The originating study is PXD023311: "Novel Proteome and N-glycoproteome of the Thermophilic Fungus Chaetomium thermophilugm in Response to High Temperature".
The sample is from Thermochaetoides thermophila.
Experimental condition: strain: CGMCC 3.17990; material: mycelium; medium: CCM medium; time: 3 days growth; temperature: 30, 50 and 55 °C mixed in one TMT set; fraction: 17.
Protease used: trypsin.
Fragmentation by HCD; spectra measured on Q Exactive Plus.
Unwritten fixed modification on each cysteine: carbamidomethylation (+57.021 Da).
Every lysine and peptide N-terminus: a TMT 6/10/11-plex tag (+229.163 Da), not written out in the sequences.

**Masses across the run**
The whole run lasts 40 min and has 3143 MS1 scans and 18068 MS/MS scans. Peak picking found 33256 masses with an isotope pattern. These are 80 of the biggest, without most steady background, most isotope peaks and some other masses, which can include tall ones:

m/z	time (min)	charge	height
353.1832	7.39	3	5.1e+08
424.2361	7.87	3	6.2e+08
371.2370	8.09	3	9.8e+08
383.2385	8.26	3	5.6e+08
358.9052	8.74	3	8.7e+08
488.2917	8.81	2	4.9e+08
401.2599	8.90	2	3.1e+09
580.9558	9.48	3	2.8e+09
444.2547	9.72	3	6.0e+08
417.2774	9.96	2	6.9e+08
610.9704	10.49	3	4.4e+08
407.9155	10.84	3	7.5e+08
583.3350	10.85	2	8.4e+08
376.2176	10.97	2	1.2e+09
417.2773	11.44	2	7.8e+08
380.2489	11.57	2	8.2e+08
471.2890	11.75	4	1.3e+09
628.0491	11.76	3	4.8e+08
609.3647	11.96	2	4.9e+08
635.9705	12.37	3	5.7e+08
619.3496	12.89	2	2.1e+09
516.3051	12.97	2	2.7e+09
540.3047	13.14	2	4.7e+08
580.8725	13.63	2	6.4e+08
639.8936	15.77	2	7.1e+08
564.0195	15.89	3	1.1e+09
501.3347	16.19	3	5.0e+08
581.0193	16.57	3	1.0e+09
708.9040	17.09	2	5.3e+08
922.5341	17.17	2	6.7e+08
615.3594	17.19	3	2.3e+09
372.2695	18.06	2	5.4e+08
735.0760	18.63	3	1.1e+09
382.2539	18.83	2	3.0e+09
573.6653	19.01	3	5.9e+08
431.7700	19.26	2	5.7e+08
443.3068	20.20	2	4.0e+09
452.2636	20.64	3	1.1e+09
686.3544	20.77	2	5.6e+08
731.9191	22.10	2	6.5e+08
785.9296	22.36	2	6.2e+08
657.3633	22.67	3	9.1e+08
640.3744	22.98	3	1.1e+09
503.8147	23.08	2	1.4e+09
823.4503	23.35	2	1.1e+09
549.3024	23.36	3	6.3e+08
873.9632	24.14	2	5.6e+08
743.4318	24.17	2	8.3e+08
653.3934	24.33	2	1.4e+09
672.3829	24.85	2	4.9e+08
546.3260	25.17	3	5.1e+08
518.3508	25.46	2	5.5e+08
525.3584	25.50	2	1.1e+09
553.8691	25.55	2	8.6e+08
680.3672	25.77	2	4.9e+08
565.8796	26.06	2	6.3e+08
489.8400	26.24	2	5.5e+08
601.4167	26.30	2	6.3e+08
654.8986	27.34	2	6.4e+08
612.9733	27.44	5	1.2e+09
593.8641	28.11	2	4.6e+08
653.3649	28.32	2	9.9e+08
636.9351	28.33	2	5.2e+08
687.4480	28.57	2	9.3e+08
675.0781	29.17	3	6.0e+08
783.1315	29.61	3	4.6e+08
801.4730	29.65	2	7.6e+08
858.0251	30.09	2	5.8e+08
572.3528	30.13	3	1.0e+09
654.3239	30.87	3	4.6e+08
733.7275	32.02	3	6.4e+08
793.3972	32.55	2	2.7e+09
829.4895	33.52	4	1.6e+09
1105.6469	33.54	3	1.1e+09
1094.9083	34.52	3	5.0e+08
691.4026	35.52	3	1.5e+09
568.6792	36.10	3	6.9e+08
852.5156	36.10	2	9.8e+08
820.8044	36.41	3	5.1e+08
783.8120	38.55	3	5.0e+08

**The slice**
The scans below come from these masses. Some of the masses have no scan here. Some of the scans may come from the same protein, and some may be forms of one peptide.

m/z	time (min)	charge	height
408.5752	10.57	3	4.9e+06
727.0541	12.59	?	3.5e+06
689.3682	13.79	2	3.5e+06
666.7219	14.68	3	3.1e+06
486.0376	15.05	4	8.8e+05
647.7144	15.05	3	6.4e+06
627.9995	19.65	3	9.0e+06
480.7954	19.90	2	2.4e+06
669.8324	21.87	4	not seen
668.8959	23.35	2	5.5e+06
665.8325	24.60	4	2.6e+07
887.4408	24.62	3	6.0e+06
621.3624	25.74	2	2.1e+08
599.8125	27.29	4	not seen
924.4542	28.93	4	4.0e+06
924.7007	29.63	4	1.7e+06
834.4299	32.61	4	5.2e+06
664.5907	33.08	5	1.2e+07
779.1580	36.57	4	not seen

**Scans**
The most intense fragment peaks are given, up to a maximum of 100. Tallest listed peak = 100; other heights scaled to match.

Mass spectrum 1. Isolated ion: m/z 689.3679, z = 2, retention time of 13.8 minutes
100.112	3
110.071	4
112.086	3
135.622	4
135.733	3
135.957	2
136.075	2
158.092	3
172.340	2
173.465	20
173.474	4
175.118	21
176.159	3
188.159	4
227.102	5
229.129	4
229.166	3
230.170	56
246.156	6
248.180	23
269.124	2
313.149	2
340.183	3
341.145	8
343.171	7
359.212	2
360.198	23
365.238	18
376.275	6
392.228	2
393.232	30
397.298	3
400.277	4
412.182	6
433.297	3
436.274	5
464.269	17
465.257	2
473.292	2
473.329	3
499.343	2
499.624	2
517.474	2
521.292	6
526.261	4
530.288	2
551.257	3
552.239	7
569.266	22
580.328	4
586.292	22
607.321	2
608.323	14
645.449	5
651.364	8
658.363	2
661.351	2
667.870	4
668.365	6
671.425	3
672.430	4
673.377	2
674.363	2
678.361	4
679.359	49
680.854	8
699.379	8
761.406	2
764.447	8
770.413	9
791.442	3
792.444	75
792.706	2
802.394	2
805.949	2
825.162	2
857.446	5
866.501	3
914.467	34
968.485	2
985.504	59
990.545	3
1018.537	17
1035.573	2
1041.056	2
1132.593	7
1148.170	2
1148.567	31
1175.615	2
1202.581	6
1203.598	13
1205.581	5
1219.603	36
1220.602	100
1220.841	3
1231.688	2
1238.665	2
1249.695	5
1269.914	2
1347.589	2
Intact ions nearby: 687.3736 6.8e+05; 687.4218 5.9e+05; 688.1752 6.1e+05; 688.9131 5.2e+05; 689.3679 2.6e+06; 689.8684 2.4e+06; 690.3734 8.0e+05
Proposed sequence: YAGSALPENAR
Conf.: confident
Next best: none
Protein: Uncharacterized protein (CTHT_0050640, G0SD32, Chaetomium thermophilum)
Fragment matches: 175.118 = y1 +R | 246.156 = y2 +A | 360.198 = y3 +N | 586.292 = y5 +PE | 699.379 = y6 +L | 770.413 = y7 +A | 857.446 = y8 +S | 914.467 = y9 +G | 985.504 = y10 +A | 393.232 = b1 +Y | 464.269 = b2 +A | 521.292 = b3 +G | 608.323 = b4 +S | 679.359 = b5 +A | 792.444 = b6 +L | 1018.537 = b8 +PE | 158.092 = y1-NH3 | 229.129 = y2-NH3 | 343.171 = y3-NH3 | 569.266 = y5-NH3 | 968.485 = y10-NH3 | 661.351 = b5-H2O | 365.238 = a1 | 436.274 = a2 | 580.328 = a4 | 651.364 = a5 | 764.447 = a6 | 990.545 = a8 | 680.854 = precursor-NH3++ | 227.102 = PE internal | 340.183 = LPE internal | 341.145 = PEN internal | 412.182 = PENA internal | 112.086 = imm R-NH3 | 136.075 = imm Y | 230.170 = cleaved tag

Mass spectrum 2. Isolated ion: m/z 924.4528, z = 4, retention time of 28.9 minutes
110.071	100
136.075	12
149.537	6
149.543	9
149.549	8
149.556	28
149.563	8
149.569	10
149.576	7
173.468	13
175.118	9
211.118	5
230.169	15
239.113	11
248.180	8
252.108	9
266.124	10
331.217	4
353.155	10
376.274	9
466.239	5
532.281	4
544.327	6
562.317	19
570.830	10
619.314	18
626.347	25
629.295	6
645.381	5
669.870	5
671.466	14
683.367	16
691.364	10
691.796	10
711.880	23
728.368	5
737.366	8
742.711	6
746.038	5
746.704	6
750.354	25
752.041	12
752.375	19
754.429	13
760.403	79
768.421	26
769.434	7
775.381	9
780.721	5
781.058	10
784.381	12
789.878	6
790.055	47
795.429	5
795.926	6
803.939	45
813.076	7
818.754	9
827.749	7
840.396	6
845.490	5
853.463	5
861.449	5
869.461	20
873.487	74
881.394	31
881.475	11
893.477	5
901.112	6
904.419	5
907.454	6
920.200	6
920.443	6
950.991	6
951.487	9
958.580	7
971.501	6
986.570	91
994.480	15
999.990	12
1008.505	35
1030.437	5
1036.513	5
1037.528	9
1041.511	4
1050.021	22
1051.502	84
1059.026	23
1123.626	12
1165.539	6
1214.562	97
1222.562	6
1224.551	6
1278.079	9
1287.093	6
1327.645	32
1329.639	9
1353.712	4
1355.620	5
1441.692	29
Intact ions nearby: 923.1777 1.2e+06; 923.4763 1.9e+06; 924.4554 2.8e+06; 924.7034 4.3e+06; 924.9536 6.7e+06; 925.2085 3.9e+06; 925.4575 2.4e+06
Proposed sequence: TVNTDLIHQNGLAMYDTHNIYGLMMSQQTR
Conf.: confident
Next best: none
Protein: Probable alpha/beta-glucosidase agdC (CTHT_0050770, G0SD45, Chaetomium thermophilum)
Fragment matches: 175.118 = y1 +R | 532.281 = y4 +QQT | 619.314 = y5 +S | 750.354 = y6 +M | 881.394 = y7 +M | 994.480 = y8 +L | 1051.502 = y9 +G | 1214.562 = y10 +Y | 1327.645 = y11 +I | 1441.692 = y12 +N | 789.878 = y13++ +H | 840.396 = y14++ +T | 1165.539 = y20++ | 1222.562 = y21++ +N | 331.217 = b1 +T | 544.327 = b3 +VN | 645.381 = b4 +T | 760.403 = b5 +D | 873.487 = b6 +L | 986.570 = b7 +I | 1123.626 = b8 +H | 562.317 = b8++ | 626.347 = b9++ +Q | 683.367 = b10++ +N | 711.880 = b11++ +G | 768.421 = b12++ +L | 803.939 = b13++ +A | 869.461 = b14++ +M | 950.991 = b15++ +Y | 1008.505 = b16++ +D | 1059.026 = b17++ +T | 752.041 = b18+++ +H | 790.055 = b19+++ +N | 827.749 = b20+++ +I | 901.112 = b22+++ +YG | 1278.079 = y22-NH3++ | 795.429 = b13-NH3++ | 999.990 = b16-NH3++ | 1050.021 = b17-H2O++ | 845.490 = a6 | 958.580 = a7 | 920.200 = precursor-NH3++++ | 211.118 = TH-CO internal | 239.113 = TH internal | 252.108 = HN internal | 266.124 = HQ internal | 353.155 = THN internal | 466.239 = THNI internal | 110.071 = imm H | 136.075 = imm Y | 230.169 = cleaved tag | 752.375 = b18+++ isotope | 795.926 = b13-NH3++ isotope | 920.443 = precursor-NH3++++ isotope | 951.487 = b15++ isotope

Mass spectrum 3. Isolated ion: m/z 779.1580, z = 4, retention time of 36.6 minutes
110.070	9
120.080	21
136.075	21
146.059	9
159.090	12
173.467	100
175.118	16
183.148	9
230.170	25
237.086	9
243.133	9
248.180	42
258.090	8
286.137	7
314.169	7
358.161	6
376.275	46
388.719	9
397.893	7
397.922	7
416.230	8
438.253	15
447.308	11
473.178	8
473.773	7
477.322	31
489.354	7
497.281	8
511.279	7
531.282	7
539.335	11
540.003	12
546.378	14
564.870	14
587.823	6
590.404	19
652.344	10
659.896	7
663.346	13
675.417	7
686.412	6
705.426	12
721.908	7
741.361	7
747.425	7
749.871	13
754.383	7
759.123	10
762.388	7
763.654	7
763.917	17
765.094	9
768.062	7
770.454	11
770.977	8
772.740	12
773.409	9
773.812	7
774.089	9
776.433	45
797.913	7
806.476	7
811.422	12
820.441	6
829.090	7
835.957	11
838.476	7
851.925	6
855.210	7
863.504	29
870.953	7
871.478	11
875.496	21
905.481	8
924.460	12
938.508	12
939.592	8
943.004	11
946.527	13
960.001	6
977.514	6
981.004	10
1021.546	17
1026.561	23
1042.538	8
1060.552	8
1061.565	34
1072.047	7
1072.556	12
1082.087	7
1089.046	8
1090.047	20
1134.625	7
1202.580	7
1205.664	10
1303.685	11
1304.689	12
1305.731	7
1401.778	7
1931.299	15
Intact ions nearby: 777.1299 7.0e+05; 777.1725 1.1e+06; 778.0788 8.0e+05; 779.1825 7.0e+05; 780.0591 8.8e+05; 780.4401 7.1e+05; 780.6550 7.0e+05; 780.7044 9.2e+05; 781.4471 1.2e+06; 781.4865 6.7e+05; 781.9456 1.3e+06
Proposed sequence: STSTGLVADLELAGAPCNTYGTDITK
Conf.: confident
Next best: none
Protein: Probable alpha/beta-glucosidase agdC (CTHT_0050770, G0SD45, Chaetomium thermophilum)
Fragment matches: 376.275 = y1 +K | 477.322 = y2 +T | 590.404 = y3 +I | 705.426 = y4 +D | 806.476 = y5 +T | 863.504 = y6 +G | 1026.561 = y7 +Y | 749.871 = y11++ | 663.346 = b5 | 776.433 = b6 +L | 875.496 = b7 +V | 946.527 = b8 +A | 1061.565 = b9 +D | 1303.685 = b11 +LE | 741.361 = y11-NH3++ | 286.137 = VAD internal | 314.169 = ELA internal | 358.161 = DLE internal | 473.178 = PCNT internal | 136.075 = imm Y | 230.170 = cleaved tag | 1304.689 = b11 isotope

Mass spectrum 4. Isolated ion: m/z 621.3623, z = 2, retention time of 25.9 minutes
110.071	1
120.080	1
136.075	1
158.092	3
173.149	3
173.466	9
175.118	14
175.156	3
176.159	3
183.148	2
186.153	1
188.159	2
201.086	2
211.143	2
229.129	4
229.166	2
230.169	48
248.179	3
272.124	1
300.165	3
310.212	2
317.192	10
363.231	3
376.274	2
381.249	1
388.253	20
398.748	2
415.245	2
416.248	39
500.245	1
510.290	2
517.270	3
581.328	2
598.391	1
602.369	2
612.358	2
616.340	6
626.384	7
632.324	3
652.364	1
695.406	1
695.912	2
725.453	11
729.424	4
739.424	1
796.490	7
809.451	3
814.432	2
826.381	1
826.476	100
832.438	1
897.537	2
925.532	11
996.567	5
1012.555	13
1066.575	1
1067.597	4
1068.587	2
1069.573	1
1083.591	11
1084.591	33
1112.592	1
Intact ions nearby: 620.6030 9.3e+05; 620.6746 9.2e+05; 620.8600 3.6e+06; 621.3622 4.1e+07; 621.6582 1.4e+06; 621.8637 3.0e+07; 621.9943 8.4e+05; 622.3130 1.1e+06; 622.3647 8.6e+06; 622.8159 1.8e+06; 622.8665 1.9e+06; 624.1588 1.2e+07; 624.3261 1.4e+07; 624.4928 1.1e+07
Proposed sequence: WPIVAEAAR
Conf.: confident
Next best: none
Protein: Probable alpha/beta-glucosidase agdC (CTHT_0050770, G0SD45, Chaetomium thermophilum)
Fragment matches: 175.118 = y1 +R | 317.192 = y3 +AA | 517.270 = y5 +AE | 616.340 = y6 +V | 729.424 = y7 +I | 826.476 = y8 +P | 416.248 = b1 +W | 626.384 = b3 +PI | 725.453 = b4 +V | 796.490 = b5 +A | 925.532 = b6 +E | 996.567 = b7 +A | 1067.597 = b8 +A | 158.092 = y1-NH3 | 229.129 = y2-NH3 | 300.165 = y3-NH3 | 500.245 = y5-NH3 | 809.451 = y8-NH3 | 388.253 = a1 | 598.391 = a3 | 897.537 = a6 | 612.358 = precursor-H2O++ | 183.148 = PI-CO internal | 201.086 = AE internal | 211.143 = PI internal | 272.124 = AEA internal | 310.212 = PIV internal | 381.249 = PIVA internal | 510.290 = PIVAE internal | 581.328 = PIVAEA internal | 230.169 = cleaved tag

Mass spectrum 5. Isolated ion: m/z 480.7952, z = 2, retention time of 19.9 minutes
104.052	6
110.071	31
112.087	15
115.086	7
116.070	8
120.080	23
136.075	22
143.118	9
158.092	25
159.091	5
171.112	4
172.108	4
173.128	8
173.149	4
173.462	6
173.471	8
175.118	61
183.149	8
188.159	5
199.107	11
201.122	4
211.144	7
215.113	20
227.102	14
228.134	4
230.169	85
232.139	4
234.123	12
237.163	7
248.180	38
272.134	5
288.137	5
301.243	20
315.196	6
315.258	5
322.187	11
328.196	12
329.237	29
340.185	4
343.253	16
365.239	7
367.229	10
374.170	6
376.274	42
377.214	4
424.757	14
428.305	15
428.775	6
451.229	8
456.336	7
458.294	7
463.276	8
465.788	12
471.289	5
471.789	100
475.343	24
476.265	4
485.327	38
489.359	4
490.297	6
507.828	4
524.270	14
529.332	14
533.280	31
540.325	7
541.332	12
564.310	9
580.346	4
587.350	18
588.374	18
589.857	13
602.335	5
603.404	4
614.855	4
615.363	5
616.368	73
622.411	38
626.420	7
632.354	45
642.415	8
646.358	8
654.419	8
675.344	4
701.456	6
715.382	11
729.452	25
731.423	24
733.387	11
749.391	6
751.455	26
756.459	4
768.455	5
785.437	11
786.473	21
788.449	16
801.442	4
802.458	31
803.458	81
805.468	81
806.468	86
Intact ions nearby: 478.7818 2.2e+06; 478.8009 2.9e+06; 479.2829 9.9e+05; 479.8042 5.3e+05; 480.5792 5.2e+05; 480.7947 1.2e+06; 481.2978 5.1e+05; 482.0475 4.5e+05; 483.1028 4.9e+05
Proposed sequence: VVGMLGR
Conf.: confident
Next best: none
Protein: Kinetochore-associated protein MTW1 (CTHT_0069930, G0SHG4, Chaetomium thermophilum)
Fragment matches: 175.118 = y1 +R | 232.139 = y2 +G | 476.265 = y4 +ML | 533.280 = y5 +G | 632.354 = y6 +V | 329.237 = b1 +V | 428.305 = b2 +V | 485.327 = b3 +G | 616.368 = b4 +M | 729.452 = b5 +L | 786.473 = b6 +G | 158.092 = y1-NH3 | 215.113 = y2-NH3 | 328.196 = y3-NH3 | 768.455 = b6-H2O | 301.243 = a1 | 588.374 = a4 | 701.456 = a5 | 471.789 = precursor-H2O++ | 288.137 = VGM internal | 104.052 = imm M | 112.087 = imm R-NH3 | 230.169 = cleaved tag

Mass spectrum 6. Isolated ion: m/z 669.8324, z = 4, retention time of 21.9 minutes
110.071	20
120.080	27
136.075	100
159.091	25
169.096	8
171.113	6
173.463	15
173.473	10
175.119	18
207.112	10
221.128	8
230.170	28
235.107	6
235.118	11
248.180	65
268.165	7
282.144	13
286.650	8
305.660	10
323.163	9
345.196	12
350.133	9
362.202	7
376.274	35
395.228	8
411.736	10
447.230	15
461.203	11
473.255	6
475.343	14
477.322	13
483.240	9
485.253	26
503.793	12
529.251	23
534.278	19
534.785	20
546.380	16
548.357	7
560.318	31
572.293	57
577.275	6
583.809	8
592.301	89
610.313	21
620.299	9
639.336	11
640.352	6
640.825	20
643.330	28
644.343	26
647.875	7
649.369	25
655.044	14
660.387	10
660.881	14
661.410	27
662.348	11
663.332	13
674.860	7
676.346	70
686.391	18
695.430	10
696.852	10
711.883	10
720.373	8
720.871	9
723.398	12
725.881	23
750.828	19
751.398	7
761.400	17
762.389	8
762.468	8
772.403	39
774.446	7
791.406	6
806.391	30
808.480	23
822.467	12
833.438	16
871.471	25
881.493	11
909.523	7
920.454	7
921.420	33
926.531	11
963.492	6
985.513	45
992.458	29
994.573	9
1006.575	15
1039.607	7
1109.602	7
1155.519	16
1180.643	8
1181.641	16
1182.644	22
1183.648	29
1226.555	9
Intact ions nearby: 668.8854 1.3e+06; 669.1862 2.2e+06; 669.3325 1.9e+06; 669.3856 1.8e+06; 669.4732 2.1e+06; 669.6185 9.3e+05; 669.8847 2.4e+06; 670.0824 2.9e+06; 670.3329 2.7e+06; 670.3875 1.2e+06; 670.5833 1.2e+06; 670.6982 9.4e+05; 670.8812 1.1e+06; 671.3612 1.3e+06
Proposed sequence: QDHIVM(+15.99)VDPAVAYADYAPYHR
Conf.: fairly confident
Next best: none
Protein: Probable alpha/beta-glucosidase agdC (CTHT_0050770, G0SD45, Chaetomium thermophilum)
Fragment matches: 175.119 = y1 +R | 572.293 = y4 +PYH | 286.650 = y4++ | 643.330 = y5 +A | 806.391 = y6 +Y | 921.420 = y7 +D | 992.458 = y8 +A | 1155.519 = y9 +Y | 1226.555 = y10 +A | 473.255 = b2 +QD | 610.313 = b3 +H | 305.660 = b3++ | 723.398 = b4 +I | 362.202 = b4++ | 822.467 = b5 +V | 411.736 = b5++ | 485.253 = b6++ +M(+15.99) | 534.785 = b7++ +V | 592.301 = b8++ +D | 640.825 = b9++ +P | 676.346 = b10++ +A | 725.881 = b11++ +V | 761.400 = b12++ +A | 268.165 = PAV internal | 350.133 = YAD internal | 461.203 = VM(+15.99)VD internal | 110.071 = imm H | 136.075 = imm Y | 230.170 = cleaved tag

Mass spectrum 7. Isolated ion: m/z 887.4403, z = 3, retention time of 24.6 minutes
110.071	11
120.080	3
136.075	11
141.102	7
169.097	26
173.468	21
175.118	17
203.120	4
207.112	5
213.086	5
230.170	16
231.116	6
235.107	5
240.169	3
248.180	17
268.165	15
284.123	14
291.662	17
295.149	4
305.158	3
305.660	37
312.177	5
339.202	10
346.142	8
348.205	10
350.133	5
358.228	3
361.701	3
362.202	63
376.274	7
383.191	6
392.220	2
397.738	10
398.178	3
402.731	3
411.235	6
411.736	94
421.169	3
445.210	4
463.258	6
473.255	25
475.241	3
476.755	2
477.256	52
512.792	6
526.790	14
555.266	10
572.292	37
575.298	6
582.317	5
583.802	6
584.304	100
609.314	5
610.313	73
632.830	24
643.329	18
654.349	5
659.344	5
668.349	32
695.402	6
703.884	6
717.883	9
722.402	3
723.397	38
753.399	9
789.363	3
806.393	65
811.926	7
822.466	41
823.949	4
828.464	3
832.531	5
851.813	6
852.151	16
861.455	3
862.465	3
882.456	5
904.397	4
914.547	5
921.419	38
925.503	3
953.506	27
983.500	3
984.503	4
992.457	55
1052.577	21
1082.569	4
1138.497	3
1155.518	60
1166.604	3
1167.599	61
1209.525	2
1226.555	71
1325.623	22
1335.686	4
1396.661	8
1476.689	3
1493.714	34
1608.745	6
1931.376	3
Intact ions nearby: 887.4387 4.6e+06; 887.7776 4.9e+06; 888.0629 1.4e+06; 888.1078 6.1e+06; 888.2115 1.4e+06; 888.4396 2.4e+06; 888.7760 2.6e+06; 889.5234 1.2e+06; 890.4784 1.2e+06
Against scan 6, this peptide measures about 16.00 Da lighter. Shared peaks include that scan's y1, y4, y5, y6, y7, y8, y9 and y10. Shifted by that mass, divided by the ion's charge: that scan's b6++ to 477.256, b7++ to 526.790, b8++ to 584.304, b9++ to 632.830, b10++ to 668.349.
Proposed sequence: QDHIVMVDPAVAYADYAPYHR
Conf.: confident
Next best: none
Protein: Probable alpha/beta-glucosidase agdC (CTHT_0050770, G0SD45, Chaetomium thermophilum)
Fragment matches: 175.118 = y1 +R | 312.177 = y2 +H | 475.241 = y3 +Y | 572.292 = y4 +P | 643.329 = y5 +A | 806.393 = y6 +Y | 921.419 = y7 +D | 992.457 = y8 +A | 1155.518 = y9 +Y | 1226.555 = y10 +A | 1325.623 = y11 +V | 1396.661 = y12 +A | 1493.714 = y13 +P | 1608.745 = y14 +D | 358.228 = b1 +Q | 473.255 = b2 +D | 610.313 = b3 +H | 305.660 = b3++ | 723.397 = b4 +I | 362.202 = b4++ | 822.466 = b5 +V | 411.736 = b5++ | 953.506 = b6 +M | 477.256 = b6++ | 1052.577 = b7 +V | 526.790 = b7++ | 1167.599 = b8 +D | 584.304 = b8++ | 632.830 = b9++ +P | 1335.686 = b10 +A | 668.349 = b10++ | 717.883 = b11++ +V | 753.399 = b12++ +A | 295.149 = y2-NH3 | 555.266 = y4-NH3 | 789.363 = y6-NH3 | 904.397 = y7-NH3 | 1138.497 = y9-NH3 | 1209.525 = y10-NH3 | 1476.689 = y13-NH3 | 402.731 = b5-H2O++ | 575.298 = b8-H2O++ | 659.344 = b10-H2O++ | 582.317 = a3 | 695.402 = a4 | 141.102 = PA-CO internal | 169.097 = PA internal | 203.120 = VM-CO internal | 207.112 = AY-CO internal | 213.086 = DP internal | 231.116 = VM internal | 235.107 = AY internal | 268.165 = PAV internal | 284.123 = DPA internal | 339.202 = PAVA internal | 346.142 = MVD internal | 350.133 = YAD internal | 383.191 = VDPA internal | 398.178 = PYH internal | 421.169 = AYAD internal | 445.210 = VMVD internal | 110.071 = imm H | 136.075 = imm Y | 230.170 = cleaved tag

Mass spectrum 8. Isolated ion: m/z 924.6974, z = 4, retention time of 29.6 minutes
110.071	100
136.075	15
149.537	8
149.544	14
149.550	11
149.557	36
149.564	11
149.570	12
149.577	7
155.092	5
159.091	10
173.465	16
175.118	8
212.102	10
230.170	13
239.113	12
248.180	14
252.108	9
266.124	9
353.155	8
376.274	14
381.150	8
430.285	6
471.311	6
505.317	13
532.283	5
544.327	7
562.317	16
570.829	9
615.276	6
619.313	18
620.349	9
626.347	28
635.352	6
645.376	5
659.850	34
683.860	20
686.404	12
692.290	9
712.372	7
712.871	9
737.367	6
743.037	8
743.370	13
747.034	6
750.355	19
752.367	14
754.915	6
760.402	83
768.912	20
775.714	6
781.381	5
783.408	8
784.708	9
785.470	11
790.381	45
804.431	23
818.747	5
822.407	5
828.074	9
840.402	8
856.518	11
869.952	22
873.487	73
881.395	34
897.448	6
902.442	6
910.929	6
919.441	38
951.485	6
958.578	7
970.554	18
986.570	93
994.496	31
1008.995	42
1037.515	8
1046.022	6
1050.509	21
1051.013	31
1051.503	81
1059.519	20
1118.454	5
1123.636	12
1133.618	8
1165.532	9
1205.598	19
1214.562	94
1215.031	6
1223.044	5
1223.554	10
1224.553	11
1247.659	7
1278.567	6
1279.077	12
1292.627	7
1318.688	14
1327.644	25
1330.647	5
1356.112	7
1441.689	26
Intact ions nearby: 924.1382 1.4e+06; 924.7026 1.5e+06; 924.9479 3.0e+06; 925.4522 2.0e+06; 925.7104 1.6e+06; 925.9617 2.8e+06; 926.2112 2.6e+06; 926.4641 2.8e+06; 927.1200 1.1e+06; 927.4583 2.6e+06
Against scan 2, this peptide measures about 0.98 Da heavier. The peaks in common include that scan's y6, y7, y9, y10, y11, y12, y14++ and y20++. Moved by the same mass, divided by the ion's charge: that scan's b10++ to 683.860, b11++ to 712.372, b12++ to 768.912, b13++ to 804.431, b14++ to 869.952.
Proposed sequence: TVNTDLIHQN(+0.98)GLAMYDTHNIYGLMMSQQTR
Conf.: confident
Next best: none
Protein: Probable alpha/beta-glucosidase agdC (CTHT_0050770, G0SD45, Chaetomium thermophilum)
Fragment matches: 175.118 = y1 +R | 532.283 = y4 +QQT | 619.313 = y5 +S | 750.355 = y6 +M | 881.395 = y7 +M | 1051.503 = y9 +GL | 1214.562 = y10 +Y | 1327.644 = y11 +I | 1441.689 = y12 +N | 840.402 = y14++ +TH | 1165.532 = y20++ | 1223.044 = y21++ +N(+0.98) | 430.285 = b2 +TV | 544.327 = b3 +N | 645.376 = b4 +T | 760.402 = b5 +D | 873.487 = b6 +L | 986.570 = b7 +I | 1123.636 = b8 +H | 562.317 = b8++ | 626.347 = b9++ +Q | 683.860 = b10++ +N(+0.98) | 712.372 = b11++ +G | 768.912 = b12++ +L | 804.431 = b13++ +A | 869.952 = b14++ +M | 951.485 = b15++ +Y | 1008.995 = b16++ +D | 1059.519 = b17++ +T | 752.367 = b18+++ +H | 790.381 = b19+++ +N | 828.074 = b20+++ +I | 1278.567 = y22-NH3++ | 743.370 = b5-NH3 | 1050.509 = b17-H2O++ | 1051.013 = b17-NH3++ | 958.578 = a7 | 239.113 = TH internal | 252.108 = HN internal | 266.124 = HQ internal | 353.155 = THN internal | 381.150 = HQN(+0.98) internal | 110.071 = imm H | 136.075 = imm Y | 230.170 = cleaved tag | 712.871 = b11++ isotope | 1223.554 = y21++ isotope | 1279.077 = y22-NH3++ isotope

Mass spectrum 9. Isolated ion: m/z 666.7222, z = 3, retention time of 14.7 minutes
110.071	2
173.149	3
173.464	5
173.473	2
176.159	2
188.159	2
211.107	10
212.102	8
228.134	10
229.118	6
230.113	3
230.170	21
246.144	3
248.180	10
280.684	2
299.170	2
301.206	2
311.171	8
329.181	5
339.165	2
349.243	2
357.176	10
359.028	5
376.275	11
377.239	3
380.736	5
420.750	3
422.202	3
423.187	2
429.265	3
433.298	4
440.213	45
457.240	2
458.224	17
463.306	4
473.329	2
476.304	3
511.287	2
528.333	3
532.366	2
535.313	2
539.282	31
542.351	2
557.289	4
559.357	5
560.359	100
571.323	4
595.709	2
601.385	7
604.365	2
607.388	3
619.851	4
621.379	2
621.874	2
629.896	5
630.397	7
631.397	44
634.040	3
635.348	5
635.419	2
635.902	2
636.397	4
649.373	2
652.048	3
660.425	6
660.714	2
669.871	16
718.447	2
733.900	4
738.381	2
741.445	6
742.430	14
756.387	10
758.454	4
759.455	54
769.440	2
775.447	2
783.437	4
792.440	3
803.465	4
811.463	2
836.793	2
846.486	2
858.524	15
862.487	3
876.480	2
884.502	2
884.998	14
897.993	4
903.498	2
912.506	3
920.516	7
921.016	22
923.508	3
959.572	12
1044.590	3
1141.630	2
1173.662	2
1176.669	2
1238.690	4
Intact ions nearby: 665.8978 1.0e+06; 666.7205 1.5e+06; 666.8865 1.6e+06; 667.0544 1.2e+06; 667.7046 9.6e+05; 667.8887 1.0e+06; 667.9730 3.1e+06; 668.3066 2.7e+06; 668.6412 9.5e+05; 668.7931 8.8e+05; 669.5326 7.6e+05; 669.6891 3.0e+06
Proposed sequence: unidentified

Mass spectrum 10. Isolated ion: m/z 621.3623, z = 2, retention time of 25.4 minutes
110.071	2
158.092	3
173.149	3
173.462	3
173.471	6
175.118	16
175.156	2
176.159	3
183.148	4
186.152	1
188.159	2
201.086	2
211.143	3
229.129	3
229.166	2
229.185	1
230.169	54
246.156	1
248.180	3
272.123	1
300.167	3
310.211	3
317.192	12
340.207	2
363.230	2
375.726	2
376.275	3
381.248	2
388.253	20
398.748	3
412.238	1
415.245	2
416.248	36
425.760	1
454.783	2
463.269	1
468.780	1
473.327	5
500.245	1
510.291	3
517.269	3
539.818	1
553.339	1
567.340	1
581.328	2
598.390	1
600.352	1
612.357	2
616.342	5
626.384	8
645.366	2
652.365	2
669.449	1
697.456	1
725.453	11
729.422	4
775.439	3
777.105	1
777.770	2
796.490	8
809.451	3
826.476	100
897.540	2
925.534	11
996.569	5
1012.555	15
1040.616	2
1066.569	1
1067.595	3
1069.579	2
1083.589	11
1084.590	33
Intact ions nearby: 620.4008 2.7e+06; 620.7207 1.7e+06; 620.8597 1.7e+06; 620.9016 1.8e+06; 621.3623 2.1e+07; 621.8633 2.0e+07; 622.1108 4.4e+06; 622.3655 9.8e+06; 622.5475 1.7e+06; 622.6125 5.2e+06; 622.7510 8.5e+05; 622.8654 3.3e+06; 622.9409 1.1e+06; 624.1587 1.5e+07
The same precursor as scan 4. The peaks in common include that scan's b6, b7, y1, y3, y5, y6, y7 and y8.
Proposed sequence: WPIVAEAAR
Conf.: confident
Next best: none
Protein: Probable alpha/beta-glucosidase agdC (CTHT_0050770, G0SD45, Chaetomium thermophilum)
Fragment matches: 175.118 = y1 +R | 246.156 = y2 +A | 317.192 = y3 +A | 517.269 = y5 +AE | 616.342 = y6 +V | 729.422 = y7 +I | 826.476 = y8 +P | 416.248 = b1 +W | 626.384 = b3 +PI | 725.453 = b4 +V | 796.490 = b5 +A | 925.534 = b6 +E | 996.569 = b7 +A | 158.092 = y1-NH3 | 229.129 = y2-NH3 | 300.167 = y3-NH3 | 500.245 = y5-NH3 | 809.451 = y8-NH3 | 388.253 = a1 | 598.390 = a3 | 697.456 = a4 | 897.540 = a6 | 612.357 = precursor-H2O++ | 183.148 = PI-CO internal | 201.086 = AE internal | 211.143 = PI internal | 272.123 = AEA internal | 310.211 = PIV internal | 381.248 = PIVA internal | 510.291 = PIVAE internal | 581.328 = PIVAEA internal | 230.169 = cleaved tag

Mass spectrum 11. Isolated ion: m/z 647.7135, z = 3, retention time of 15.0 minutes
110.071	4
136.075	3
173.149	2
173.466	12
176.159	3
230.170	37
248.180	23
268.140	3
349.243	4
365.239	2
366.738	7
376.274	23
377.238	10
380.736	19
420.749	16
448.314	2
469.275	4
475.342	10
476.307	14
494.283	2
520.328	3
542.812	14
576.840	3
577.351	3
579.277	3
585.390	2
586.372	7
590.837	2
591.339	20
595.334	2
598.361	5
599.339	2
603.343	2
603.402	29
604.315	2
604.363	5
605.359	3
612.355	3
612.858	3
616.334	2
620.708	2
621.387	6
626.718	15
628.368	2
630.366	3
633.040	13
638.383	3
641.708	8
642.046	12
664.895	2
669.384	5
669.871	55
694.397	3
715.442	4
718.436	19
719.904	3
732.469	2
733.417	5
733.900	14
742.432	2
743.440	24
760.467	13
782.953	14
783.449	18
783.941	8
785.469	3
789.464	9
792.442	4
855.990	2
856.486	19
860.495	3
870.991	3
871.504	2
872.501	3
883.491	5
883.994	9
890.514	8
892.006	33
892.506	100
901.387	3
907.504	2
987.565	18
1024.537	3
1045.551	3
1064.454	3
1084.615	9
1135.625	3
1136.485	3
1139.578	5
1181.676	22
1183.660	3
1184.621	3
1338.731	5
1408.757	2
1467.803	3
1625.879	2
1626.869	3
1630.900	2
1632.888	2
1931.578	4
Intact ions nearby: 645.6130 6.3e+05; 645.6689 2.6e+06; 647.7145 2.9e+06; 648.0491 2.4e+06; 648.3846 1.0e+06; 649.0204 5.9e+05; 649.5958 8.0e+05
Proposed sequence: FVQRPPPTADQVK
Conf.: confident
Next best: none
Protein: Aspartate-semialdehyde dehydrogenase (CTHT_0014710, G0S1T1, Chaetomium thermophilum)
Fragment matches: 376.274 = y1 +K | 475.342 = y2 +V | 603.402 = y3 +Q | 718.436 = y4 +D | 789.464 = y5 +A | 890.514 = y6 +T | 987.565 = y7 +P | 494.283 = y7++ | 1084.615 = y8 +P | 542.812 = y8++ | 1181.676 = y9 +P | 591.339 = y9++ | 669.384 = y10++ +R | 733.417 = y11++ +Q | 782.953 = y12++ +V | 377.238 = b1 +F | 476.307 = b2 +V | 604.363 = b3 +Q | 760.467 = b4 +R | 380.736 = b4++ | 576.840 = b8++ | 612.355 = b9++ +A | 1338.731 = b10 +D | 669.871 = b10++ | 733.900 = b11++ +Q | 585.390 = y3-H2O | 586.372 = y3-NH3 | 872.501 = y6-H2O | 743.440 = b4-NH3 | 420.749 = b5-NH3++ | 469.275 = b6-NH3++ | 349.243 = a1 | 448.314 = a2 | 732.469 = a4 | 641.708 = precursor-H2O+++ | 642.046 = precursor-NH3+++ | 579.277 = PPPTAD internal | 230.170 = cleaved tag | 612.858 = b9++ isotope | 783.449 = y12++ isotope

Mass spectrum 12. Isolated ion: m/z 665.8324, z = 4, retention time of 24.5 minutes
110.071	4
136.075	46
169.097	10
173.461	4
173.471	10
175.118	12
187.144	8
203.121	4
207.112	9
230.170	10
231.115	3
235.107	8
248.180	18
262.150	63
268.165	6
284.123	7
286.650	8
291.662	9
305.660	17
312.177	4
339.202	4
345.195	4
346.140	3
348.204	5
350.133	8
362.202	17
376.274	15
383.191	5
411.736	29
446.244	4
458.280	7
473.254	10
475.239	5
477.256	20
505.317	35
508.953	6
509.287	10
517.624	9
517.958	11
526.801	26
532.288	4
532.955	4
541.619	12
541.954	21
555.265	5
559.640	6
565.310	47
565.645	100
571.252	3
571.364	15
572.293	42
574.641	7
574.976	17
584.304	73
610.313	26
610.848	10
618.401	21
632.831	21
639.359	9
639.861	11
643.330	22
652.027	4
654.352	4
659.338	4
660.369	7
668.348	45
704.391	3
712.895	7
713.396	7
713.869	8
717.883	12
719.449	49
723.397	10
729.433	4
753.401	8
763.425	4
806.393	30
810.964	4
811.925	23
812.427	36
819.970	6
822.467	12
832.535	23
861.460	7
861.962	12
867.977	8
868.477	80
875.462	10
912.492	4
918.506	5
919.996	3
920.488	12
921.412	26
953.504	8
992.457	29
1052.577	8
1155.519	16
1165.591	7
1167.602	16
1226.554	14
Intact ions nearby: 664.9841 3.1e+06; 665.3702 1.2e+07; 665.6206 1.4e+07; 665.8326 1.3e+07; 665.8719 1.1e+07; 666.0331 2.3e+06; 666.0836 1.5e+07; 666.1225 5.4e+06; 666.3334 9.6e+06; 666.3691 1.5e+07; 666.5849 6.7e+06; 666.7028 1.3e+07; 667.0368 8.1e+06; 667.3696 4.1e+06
The same neutral mass as scan 7, at another charge and at about the same time. Shared peaks include that scan's y3, y4, y5, y6, y7, y8, y9 and y10.
Proposed sequence: QDHIVMVDPAVAYADYAPYHR
Conf.: fairly confident
Next best: none
Protein: Probable alpha/beta-glucosidase agdC (CTHT_0050770, G0SD45, Chaetomium thermophilum)
Fragment matches: 175.118 = y1 +R | 312.177 = y2 +H | 475.239 = y3 +Y | 572.293 = y4 +P | 286.650 = y4++ | 643.330 = y5 +A | 806.393 = y6 +Y | 921.412 = y7 +D | 992.457 = y8 +A | 1155.519 = y9 +Y | 1226.554 = y10 +A | 473.254 = b2 +QD | 610.313 = b3 +H | 305.660 = b3++ | 723.397 = b4 +I | 362.202 = b4++ | 822.467 = b5 +V | 411.736 = b5++ | 953.504 = b6 +M | 477.256 = b6++ | 1052.577 = b7 +V | 1167.602 = b8 +D | 584.304 = b8++ | 632.831 = b9++ +P | 668.348 = b10++ +A | 717.883 = b11++ +V | 753.401 = b12++ +A | 555.265 = y4-NH3 | 659.338 = b10-H2O++ | 169.097 = PA internal | 203.121 = VM-CO internal | 207.112 = AY-CO internal | 231.115 = VM internal | 235.107 = AY internal | 268.165 = PAV internal | 284.123 = DPA internal | 339.202 = PAVA internal | 346.140 = MVD internal | 350.133 = YAD internal | 383.191 = VDPA internal | 110.071 = imm H | 136.075 = imm Y | 230.170 = cleaved tag

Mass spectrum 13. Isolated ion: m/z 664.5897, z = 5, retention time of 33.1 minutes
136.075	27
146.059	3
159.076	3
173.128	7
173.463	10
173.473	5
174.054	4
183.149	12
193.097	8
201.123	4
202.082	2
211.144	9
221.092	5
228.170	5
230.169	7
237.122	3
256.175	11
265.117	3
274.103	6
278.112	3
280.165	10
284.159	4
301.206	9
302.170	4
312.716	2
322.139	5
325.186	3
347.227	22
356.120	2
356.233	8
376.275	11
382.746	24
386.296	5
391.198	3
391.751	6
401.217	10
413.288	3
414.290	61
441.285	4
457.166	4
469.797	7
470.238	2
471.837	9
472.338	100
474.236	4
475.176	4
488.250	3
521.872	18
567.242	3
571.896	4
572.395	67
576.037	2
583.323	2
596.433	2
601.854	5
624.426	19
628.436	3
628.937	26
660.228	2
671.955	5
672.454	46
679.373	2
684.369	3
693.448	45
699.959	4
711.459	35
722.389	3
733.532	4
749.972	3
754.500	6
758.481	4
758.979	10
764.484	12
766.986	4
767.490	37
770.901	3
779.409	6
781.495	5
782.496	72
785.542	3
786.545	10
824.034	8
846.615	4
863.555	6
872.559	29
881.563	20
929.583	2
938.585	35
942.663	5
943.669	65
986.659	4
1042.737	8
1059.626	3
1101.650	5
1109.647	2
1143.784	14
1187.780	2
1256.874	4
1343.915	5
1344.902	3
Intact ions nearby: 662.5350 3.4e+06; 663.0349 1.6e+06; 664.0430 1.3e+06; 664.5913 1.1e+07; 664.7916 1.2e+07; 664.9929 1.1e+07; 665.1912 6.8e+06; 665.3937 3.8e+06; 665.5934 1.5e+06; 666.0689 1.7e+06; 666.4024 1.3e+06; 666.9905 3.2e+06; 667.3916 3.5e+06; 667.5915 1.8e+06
Proposed sequence: not identified

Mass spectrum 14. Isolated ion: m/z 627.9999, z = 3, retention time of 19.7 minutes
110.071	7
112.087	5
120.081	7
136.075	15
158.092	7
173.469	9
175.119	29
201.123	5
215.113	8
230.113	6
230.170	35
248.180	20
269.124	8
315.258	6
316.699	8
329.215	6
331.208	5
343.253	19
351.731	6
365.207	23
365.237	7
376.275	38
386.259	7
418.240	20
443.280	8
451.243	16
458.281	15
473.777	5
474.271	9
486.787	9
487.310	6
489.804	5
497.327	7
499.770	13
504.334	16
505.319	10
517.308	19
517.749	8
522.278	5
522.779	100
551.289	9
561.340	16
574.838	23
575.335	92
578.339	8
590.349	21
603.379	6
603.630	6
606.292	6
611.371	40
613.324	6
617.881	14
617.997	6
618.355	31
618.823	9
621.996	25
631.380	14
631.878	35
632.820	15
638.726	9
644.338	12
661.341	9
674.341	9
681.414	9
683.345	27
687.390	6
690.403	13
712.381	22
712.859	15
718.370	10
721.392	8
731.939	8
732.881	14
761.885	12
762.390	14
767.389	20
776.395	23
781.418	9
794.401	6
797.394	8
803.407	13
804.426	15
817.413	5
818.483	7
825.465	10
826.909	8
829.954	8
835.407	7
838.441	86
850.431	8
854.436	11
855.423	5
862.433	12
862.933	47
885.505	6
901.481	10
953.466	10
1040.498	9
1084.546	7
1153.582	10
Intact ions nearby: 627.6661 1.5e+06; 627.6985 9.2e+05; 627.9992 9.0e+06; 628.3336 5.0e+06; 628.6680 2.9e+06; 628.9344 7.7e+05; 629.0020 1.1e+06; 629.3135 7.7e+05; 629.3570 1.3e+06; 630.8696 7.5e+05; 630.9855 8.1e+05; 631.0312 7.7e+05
Proposed sequence: LDRDLSN(+0.98)GYTVSVGR
Conf.: confident
Next best: none
Protein: Aspartate-semialdehyde dehydrogenase (CTHT_0014710, G0S1T1, Chaetomium thermophilum)
Fragment matches: 175.119 = y1 +R | 331.208 = y3 +VG | 418.240 = y4 +S | 517.308 = y5 +V | 618.355 = y6 +T | 781.418 = y7 +Y | 838.441 = y8 +G | 953.466 = y9 +N(+0.98) | 1040.498 = y10 +S | 1153.582 = y11 +L | 712.859 = y13++ +RD | 343.253 = b1 +L | 458.281 = b2 +D | 365.207 = b4++ +RD | 522.779 = b7++ +LSN(+0.98) | 551.289 = b8++ +G | 632.820 = b9++ +Y | 683.345 = b10++ +T | 732.881 = b11++ +V | 776.395 = b12++ +S | 854.436 = b14++ +VG | 158.092 = y1-NH3 | 215.113 = y2-NH3 | 712.381 = b4-NH3 | 825.465 = b5-NH3 | 1084.546 = b8-NH3 | 674.341 = b10-H2O++ | 767.389 = b12-H2O++ | 817.413 = b13-NH3++ | 315.258 = a1 | 621.996 = precursor-H2O+++ | 201.123 = LS internal | 112.087 = imm R-NH3 | 136.075 = imm Y | 230.170 = cleaved tag

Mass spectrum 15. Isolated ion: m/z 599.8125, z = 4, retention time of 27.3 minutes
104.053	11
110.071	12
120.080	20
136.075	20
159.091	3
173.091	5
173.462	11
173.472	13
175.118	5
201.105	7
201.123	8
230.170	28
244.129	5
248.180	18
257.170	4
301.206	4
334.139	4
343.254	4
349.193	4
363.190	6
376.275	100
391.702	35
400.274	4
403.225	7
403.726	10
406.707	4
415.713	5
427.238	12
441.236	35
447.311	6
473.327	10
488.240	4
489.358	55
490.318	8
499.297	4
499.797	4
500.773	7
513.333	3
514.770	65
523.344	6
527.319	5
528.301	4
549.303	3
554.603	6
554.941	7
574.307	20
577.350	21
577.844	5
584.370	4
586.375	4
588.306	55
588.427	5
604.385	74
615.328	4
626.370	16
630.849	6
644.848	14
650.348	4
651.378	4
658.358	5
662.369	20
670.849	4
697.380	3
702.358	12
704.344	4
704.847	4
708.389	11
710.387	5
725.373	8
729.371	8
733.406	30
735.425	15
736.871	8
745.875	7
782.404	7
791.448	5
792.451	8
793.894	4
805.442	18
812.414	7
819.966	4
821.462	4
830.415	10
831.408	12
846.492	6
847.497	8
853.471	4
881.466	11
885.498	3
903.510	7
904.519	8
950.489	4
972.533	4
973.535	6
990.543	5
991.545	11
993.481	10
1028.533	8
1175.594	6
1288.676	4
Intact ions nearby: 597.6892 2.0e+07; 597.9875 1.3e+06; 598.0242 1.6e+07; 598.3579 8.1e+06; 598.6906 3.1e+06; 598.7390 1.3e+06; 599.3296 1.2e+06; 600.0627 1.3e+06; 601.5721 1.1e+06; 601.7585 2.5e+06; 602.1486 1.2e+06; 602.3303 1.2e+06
Proposed sequence: ETGAHGVFFLN(+0.98)SNGMDIK
Conf.: fairly confident
Next best: ETGAHGVFFLNSN(+0.98)GMDIK (doubtful)
Same sequence; the site is what is uncertain.
Protein: Probable alpha/beta-glucosidase agdC (CTHT_0050770, G0SD45, Chaetomium thermophilum)
Fragment matches, taking the likeliest candidate: 376.275 = y1 +K | 489.358 = y2 +I | 604.385 = y3 +D | 735.425 = y4 +M | 792.451 = y5 +G | 725.373 = b5 | 363.190 = b5++ | 782.404 = b6 +G | 391.702 = b6++ | 881.466 = b7 +V | 441.236 = b7++ | 1028.533 = b8 +F | 514.770 = b8++ | 1175.594 = b9 +F | 588.306 = b9++ | 1288.676 = b10 +L | 644.848 = b10++ | 702.358 = b11++ +N(+0.98) | 745.875 = b12++ +S | 831.408 = b14++ +NG | 586.375 = y3-H2O | 736.871 = b12-H2O++ | 793.894 = b13-H2O++ | 697.380 = a5 | 853.471 = a7 | 104.053 = imm M | 110.071 = imm H | 120.080 = imm F | 230.170 = cleaved tag

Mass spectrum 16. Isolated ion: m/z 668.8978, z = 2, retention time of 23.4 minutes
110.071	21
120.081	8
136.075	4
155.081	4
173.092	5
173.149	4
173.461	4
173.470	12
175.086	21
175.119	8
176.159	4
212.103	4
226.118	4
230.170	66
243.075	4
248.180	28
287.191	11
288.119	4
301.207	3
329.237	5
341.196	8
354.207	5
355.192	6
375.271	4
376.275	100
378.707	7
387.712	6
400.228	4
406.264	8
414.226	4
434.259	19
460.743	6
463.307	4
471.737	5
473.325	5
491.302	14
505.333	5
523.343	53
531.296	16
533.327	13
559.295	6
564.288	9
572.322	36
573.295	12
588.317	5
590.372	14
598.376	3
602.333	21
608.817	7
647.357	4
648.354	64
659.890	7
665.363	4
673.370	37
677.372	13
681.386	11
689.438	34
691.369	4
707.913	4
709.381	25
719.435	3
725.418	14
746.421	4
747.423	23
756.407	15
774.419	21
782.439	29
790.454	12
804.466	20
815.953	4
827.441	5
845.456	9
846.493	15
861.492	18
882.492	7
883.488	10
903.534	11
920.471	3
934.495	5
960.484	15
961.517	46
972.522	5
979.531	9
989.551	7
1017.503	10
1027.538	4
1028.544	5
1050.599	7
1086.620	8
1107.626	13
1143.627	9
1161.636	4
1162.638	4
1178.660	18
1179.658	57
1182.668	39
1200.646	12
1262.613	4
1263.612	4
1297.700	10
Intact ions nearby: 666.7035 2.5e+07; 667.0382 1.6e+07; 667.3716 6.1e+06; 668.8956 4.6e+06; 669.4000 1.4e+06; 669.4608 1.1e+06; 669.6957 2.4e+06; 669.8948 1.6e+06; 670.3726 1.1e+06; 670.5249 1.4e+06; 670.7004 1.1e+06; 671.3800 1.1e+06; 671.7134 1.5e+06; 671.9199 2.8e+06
Proposed sequence: GFVDVVDK
Conf.: confident
Next best: none
Protein: Alkaline phosphatase (CTHT_0027060, G0S6W0, Chaetomium thermophilum)
Fragment matches: 376.275 = y1 +K | 491.302 = y2 +D | 590.372 = y3 +V | 689.438 = y4 +V | 804.466 = y5 +D | 903.534 = y6 +V | 1050.599 = y7 +F | 287.191 = b1 +G | 434.259 = b2 +F | 533.327 = b3 +V | 648.354 = b4 +D | 747.423 = b5 +V | 846.493 = b6 +V | 961.517 = b7 +D | 406.264 = a2 | 505.333 = a3 | 659.890 = precursor-H2O++ | 120.081 = imm F | 230.170 = cleaved tag

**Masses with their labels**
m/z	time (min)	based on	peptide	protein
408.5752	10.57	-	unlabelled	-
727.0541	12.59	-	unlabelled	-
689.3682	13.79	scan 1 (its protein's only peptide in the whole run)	YAGSALPENAR	Uncharacterized protein (G0SD32) (rests on one peptide)
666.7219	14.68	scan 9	unlabelled	-
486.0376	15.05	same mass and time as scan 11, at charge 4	FVQRPPPTADQVK	Aspartate-semialdehyde dehydrogenase (G0S1T1)
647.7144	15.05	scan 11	FVQRPPPTADQVK	Aspartate-semialdehyde dehydrogenase (G0S1T1)
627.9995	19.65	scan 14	LDRDLSN(+0.98)GYTVSVGR	Aspartate-semialdehyde dehydrogenase (G0S1T1)
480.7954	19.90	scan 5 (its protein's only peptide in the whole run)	VVGMLGR	Kinetochore-associated protein MTW1 (G0SHG4) (rests on one peptide)
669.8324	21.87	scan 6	QDHIVM(+15.99)VDPAVAYADYAPYHR	Probable alpha/beta-glucosidase agdC (G0SD45)
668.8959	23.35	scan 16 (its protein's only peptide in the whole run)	GFVDVVDK	Alkaline phosphatase (G0S6W0) (rests on one peptide)
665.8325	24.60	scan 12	QDHIVMVDPAVAYADYAPYHR	Probable alpha/beta-glucosidase agdC (G0SD45)
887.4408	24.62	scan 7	QDHIVMVDPAVAYADYAPYHR	Probable alpha/beta-glucosidase agdC (G0SD45)
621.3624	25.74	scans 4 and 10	WPIVAEAAR	Probable alpha/beta-glucosidase agdC (G0SD45)
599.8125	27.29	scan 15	ETGAHGVFFLN(+0.98)SNGMDIK (site uncertain)	Probable alpha/beta-glucosidase agdC (G0SD45)
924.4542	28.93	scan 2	TVNTDLIHQNGLAMYDTHNIYGLMMSQQTR	Probable alpha/beta-glucosidase agdC (G0SD45)
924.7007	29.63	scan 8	TVNTDLIHQN(+0.98)GLAMYDTHNIYGLMMSQQTR	Probable alpha/beta-glucosidase agdC (G0SD45)
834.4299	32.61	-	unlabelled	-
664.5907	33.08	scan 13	unlabelled	-
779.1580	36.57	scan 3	STSTGLVADLELAGAPCNTYGTDITK	Probable alpha/beta-glucosidase agdC (G0SD45)

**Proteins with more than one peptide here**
- Scans 2, 3, 4, 6, 7, 8, 10, 12 and 15: 5 peptides of Probable alpha/beta-glucosidase agdC (CTHT_0050770, G0SD45, Chaetomium thermophilum). These scans cover residues 50-75, 218-235, 355-375, 558-587 and 693-701 of its 926 residues.
- Scans 11 and 14: 2 peptides of Aspartate-semialdehyde dehydrogenase (CTHT_0014710, G0S1T1, Chaetomium thermophilum). These scans cover residues 259-271 and 307-321 of its 362 residues.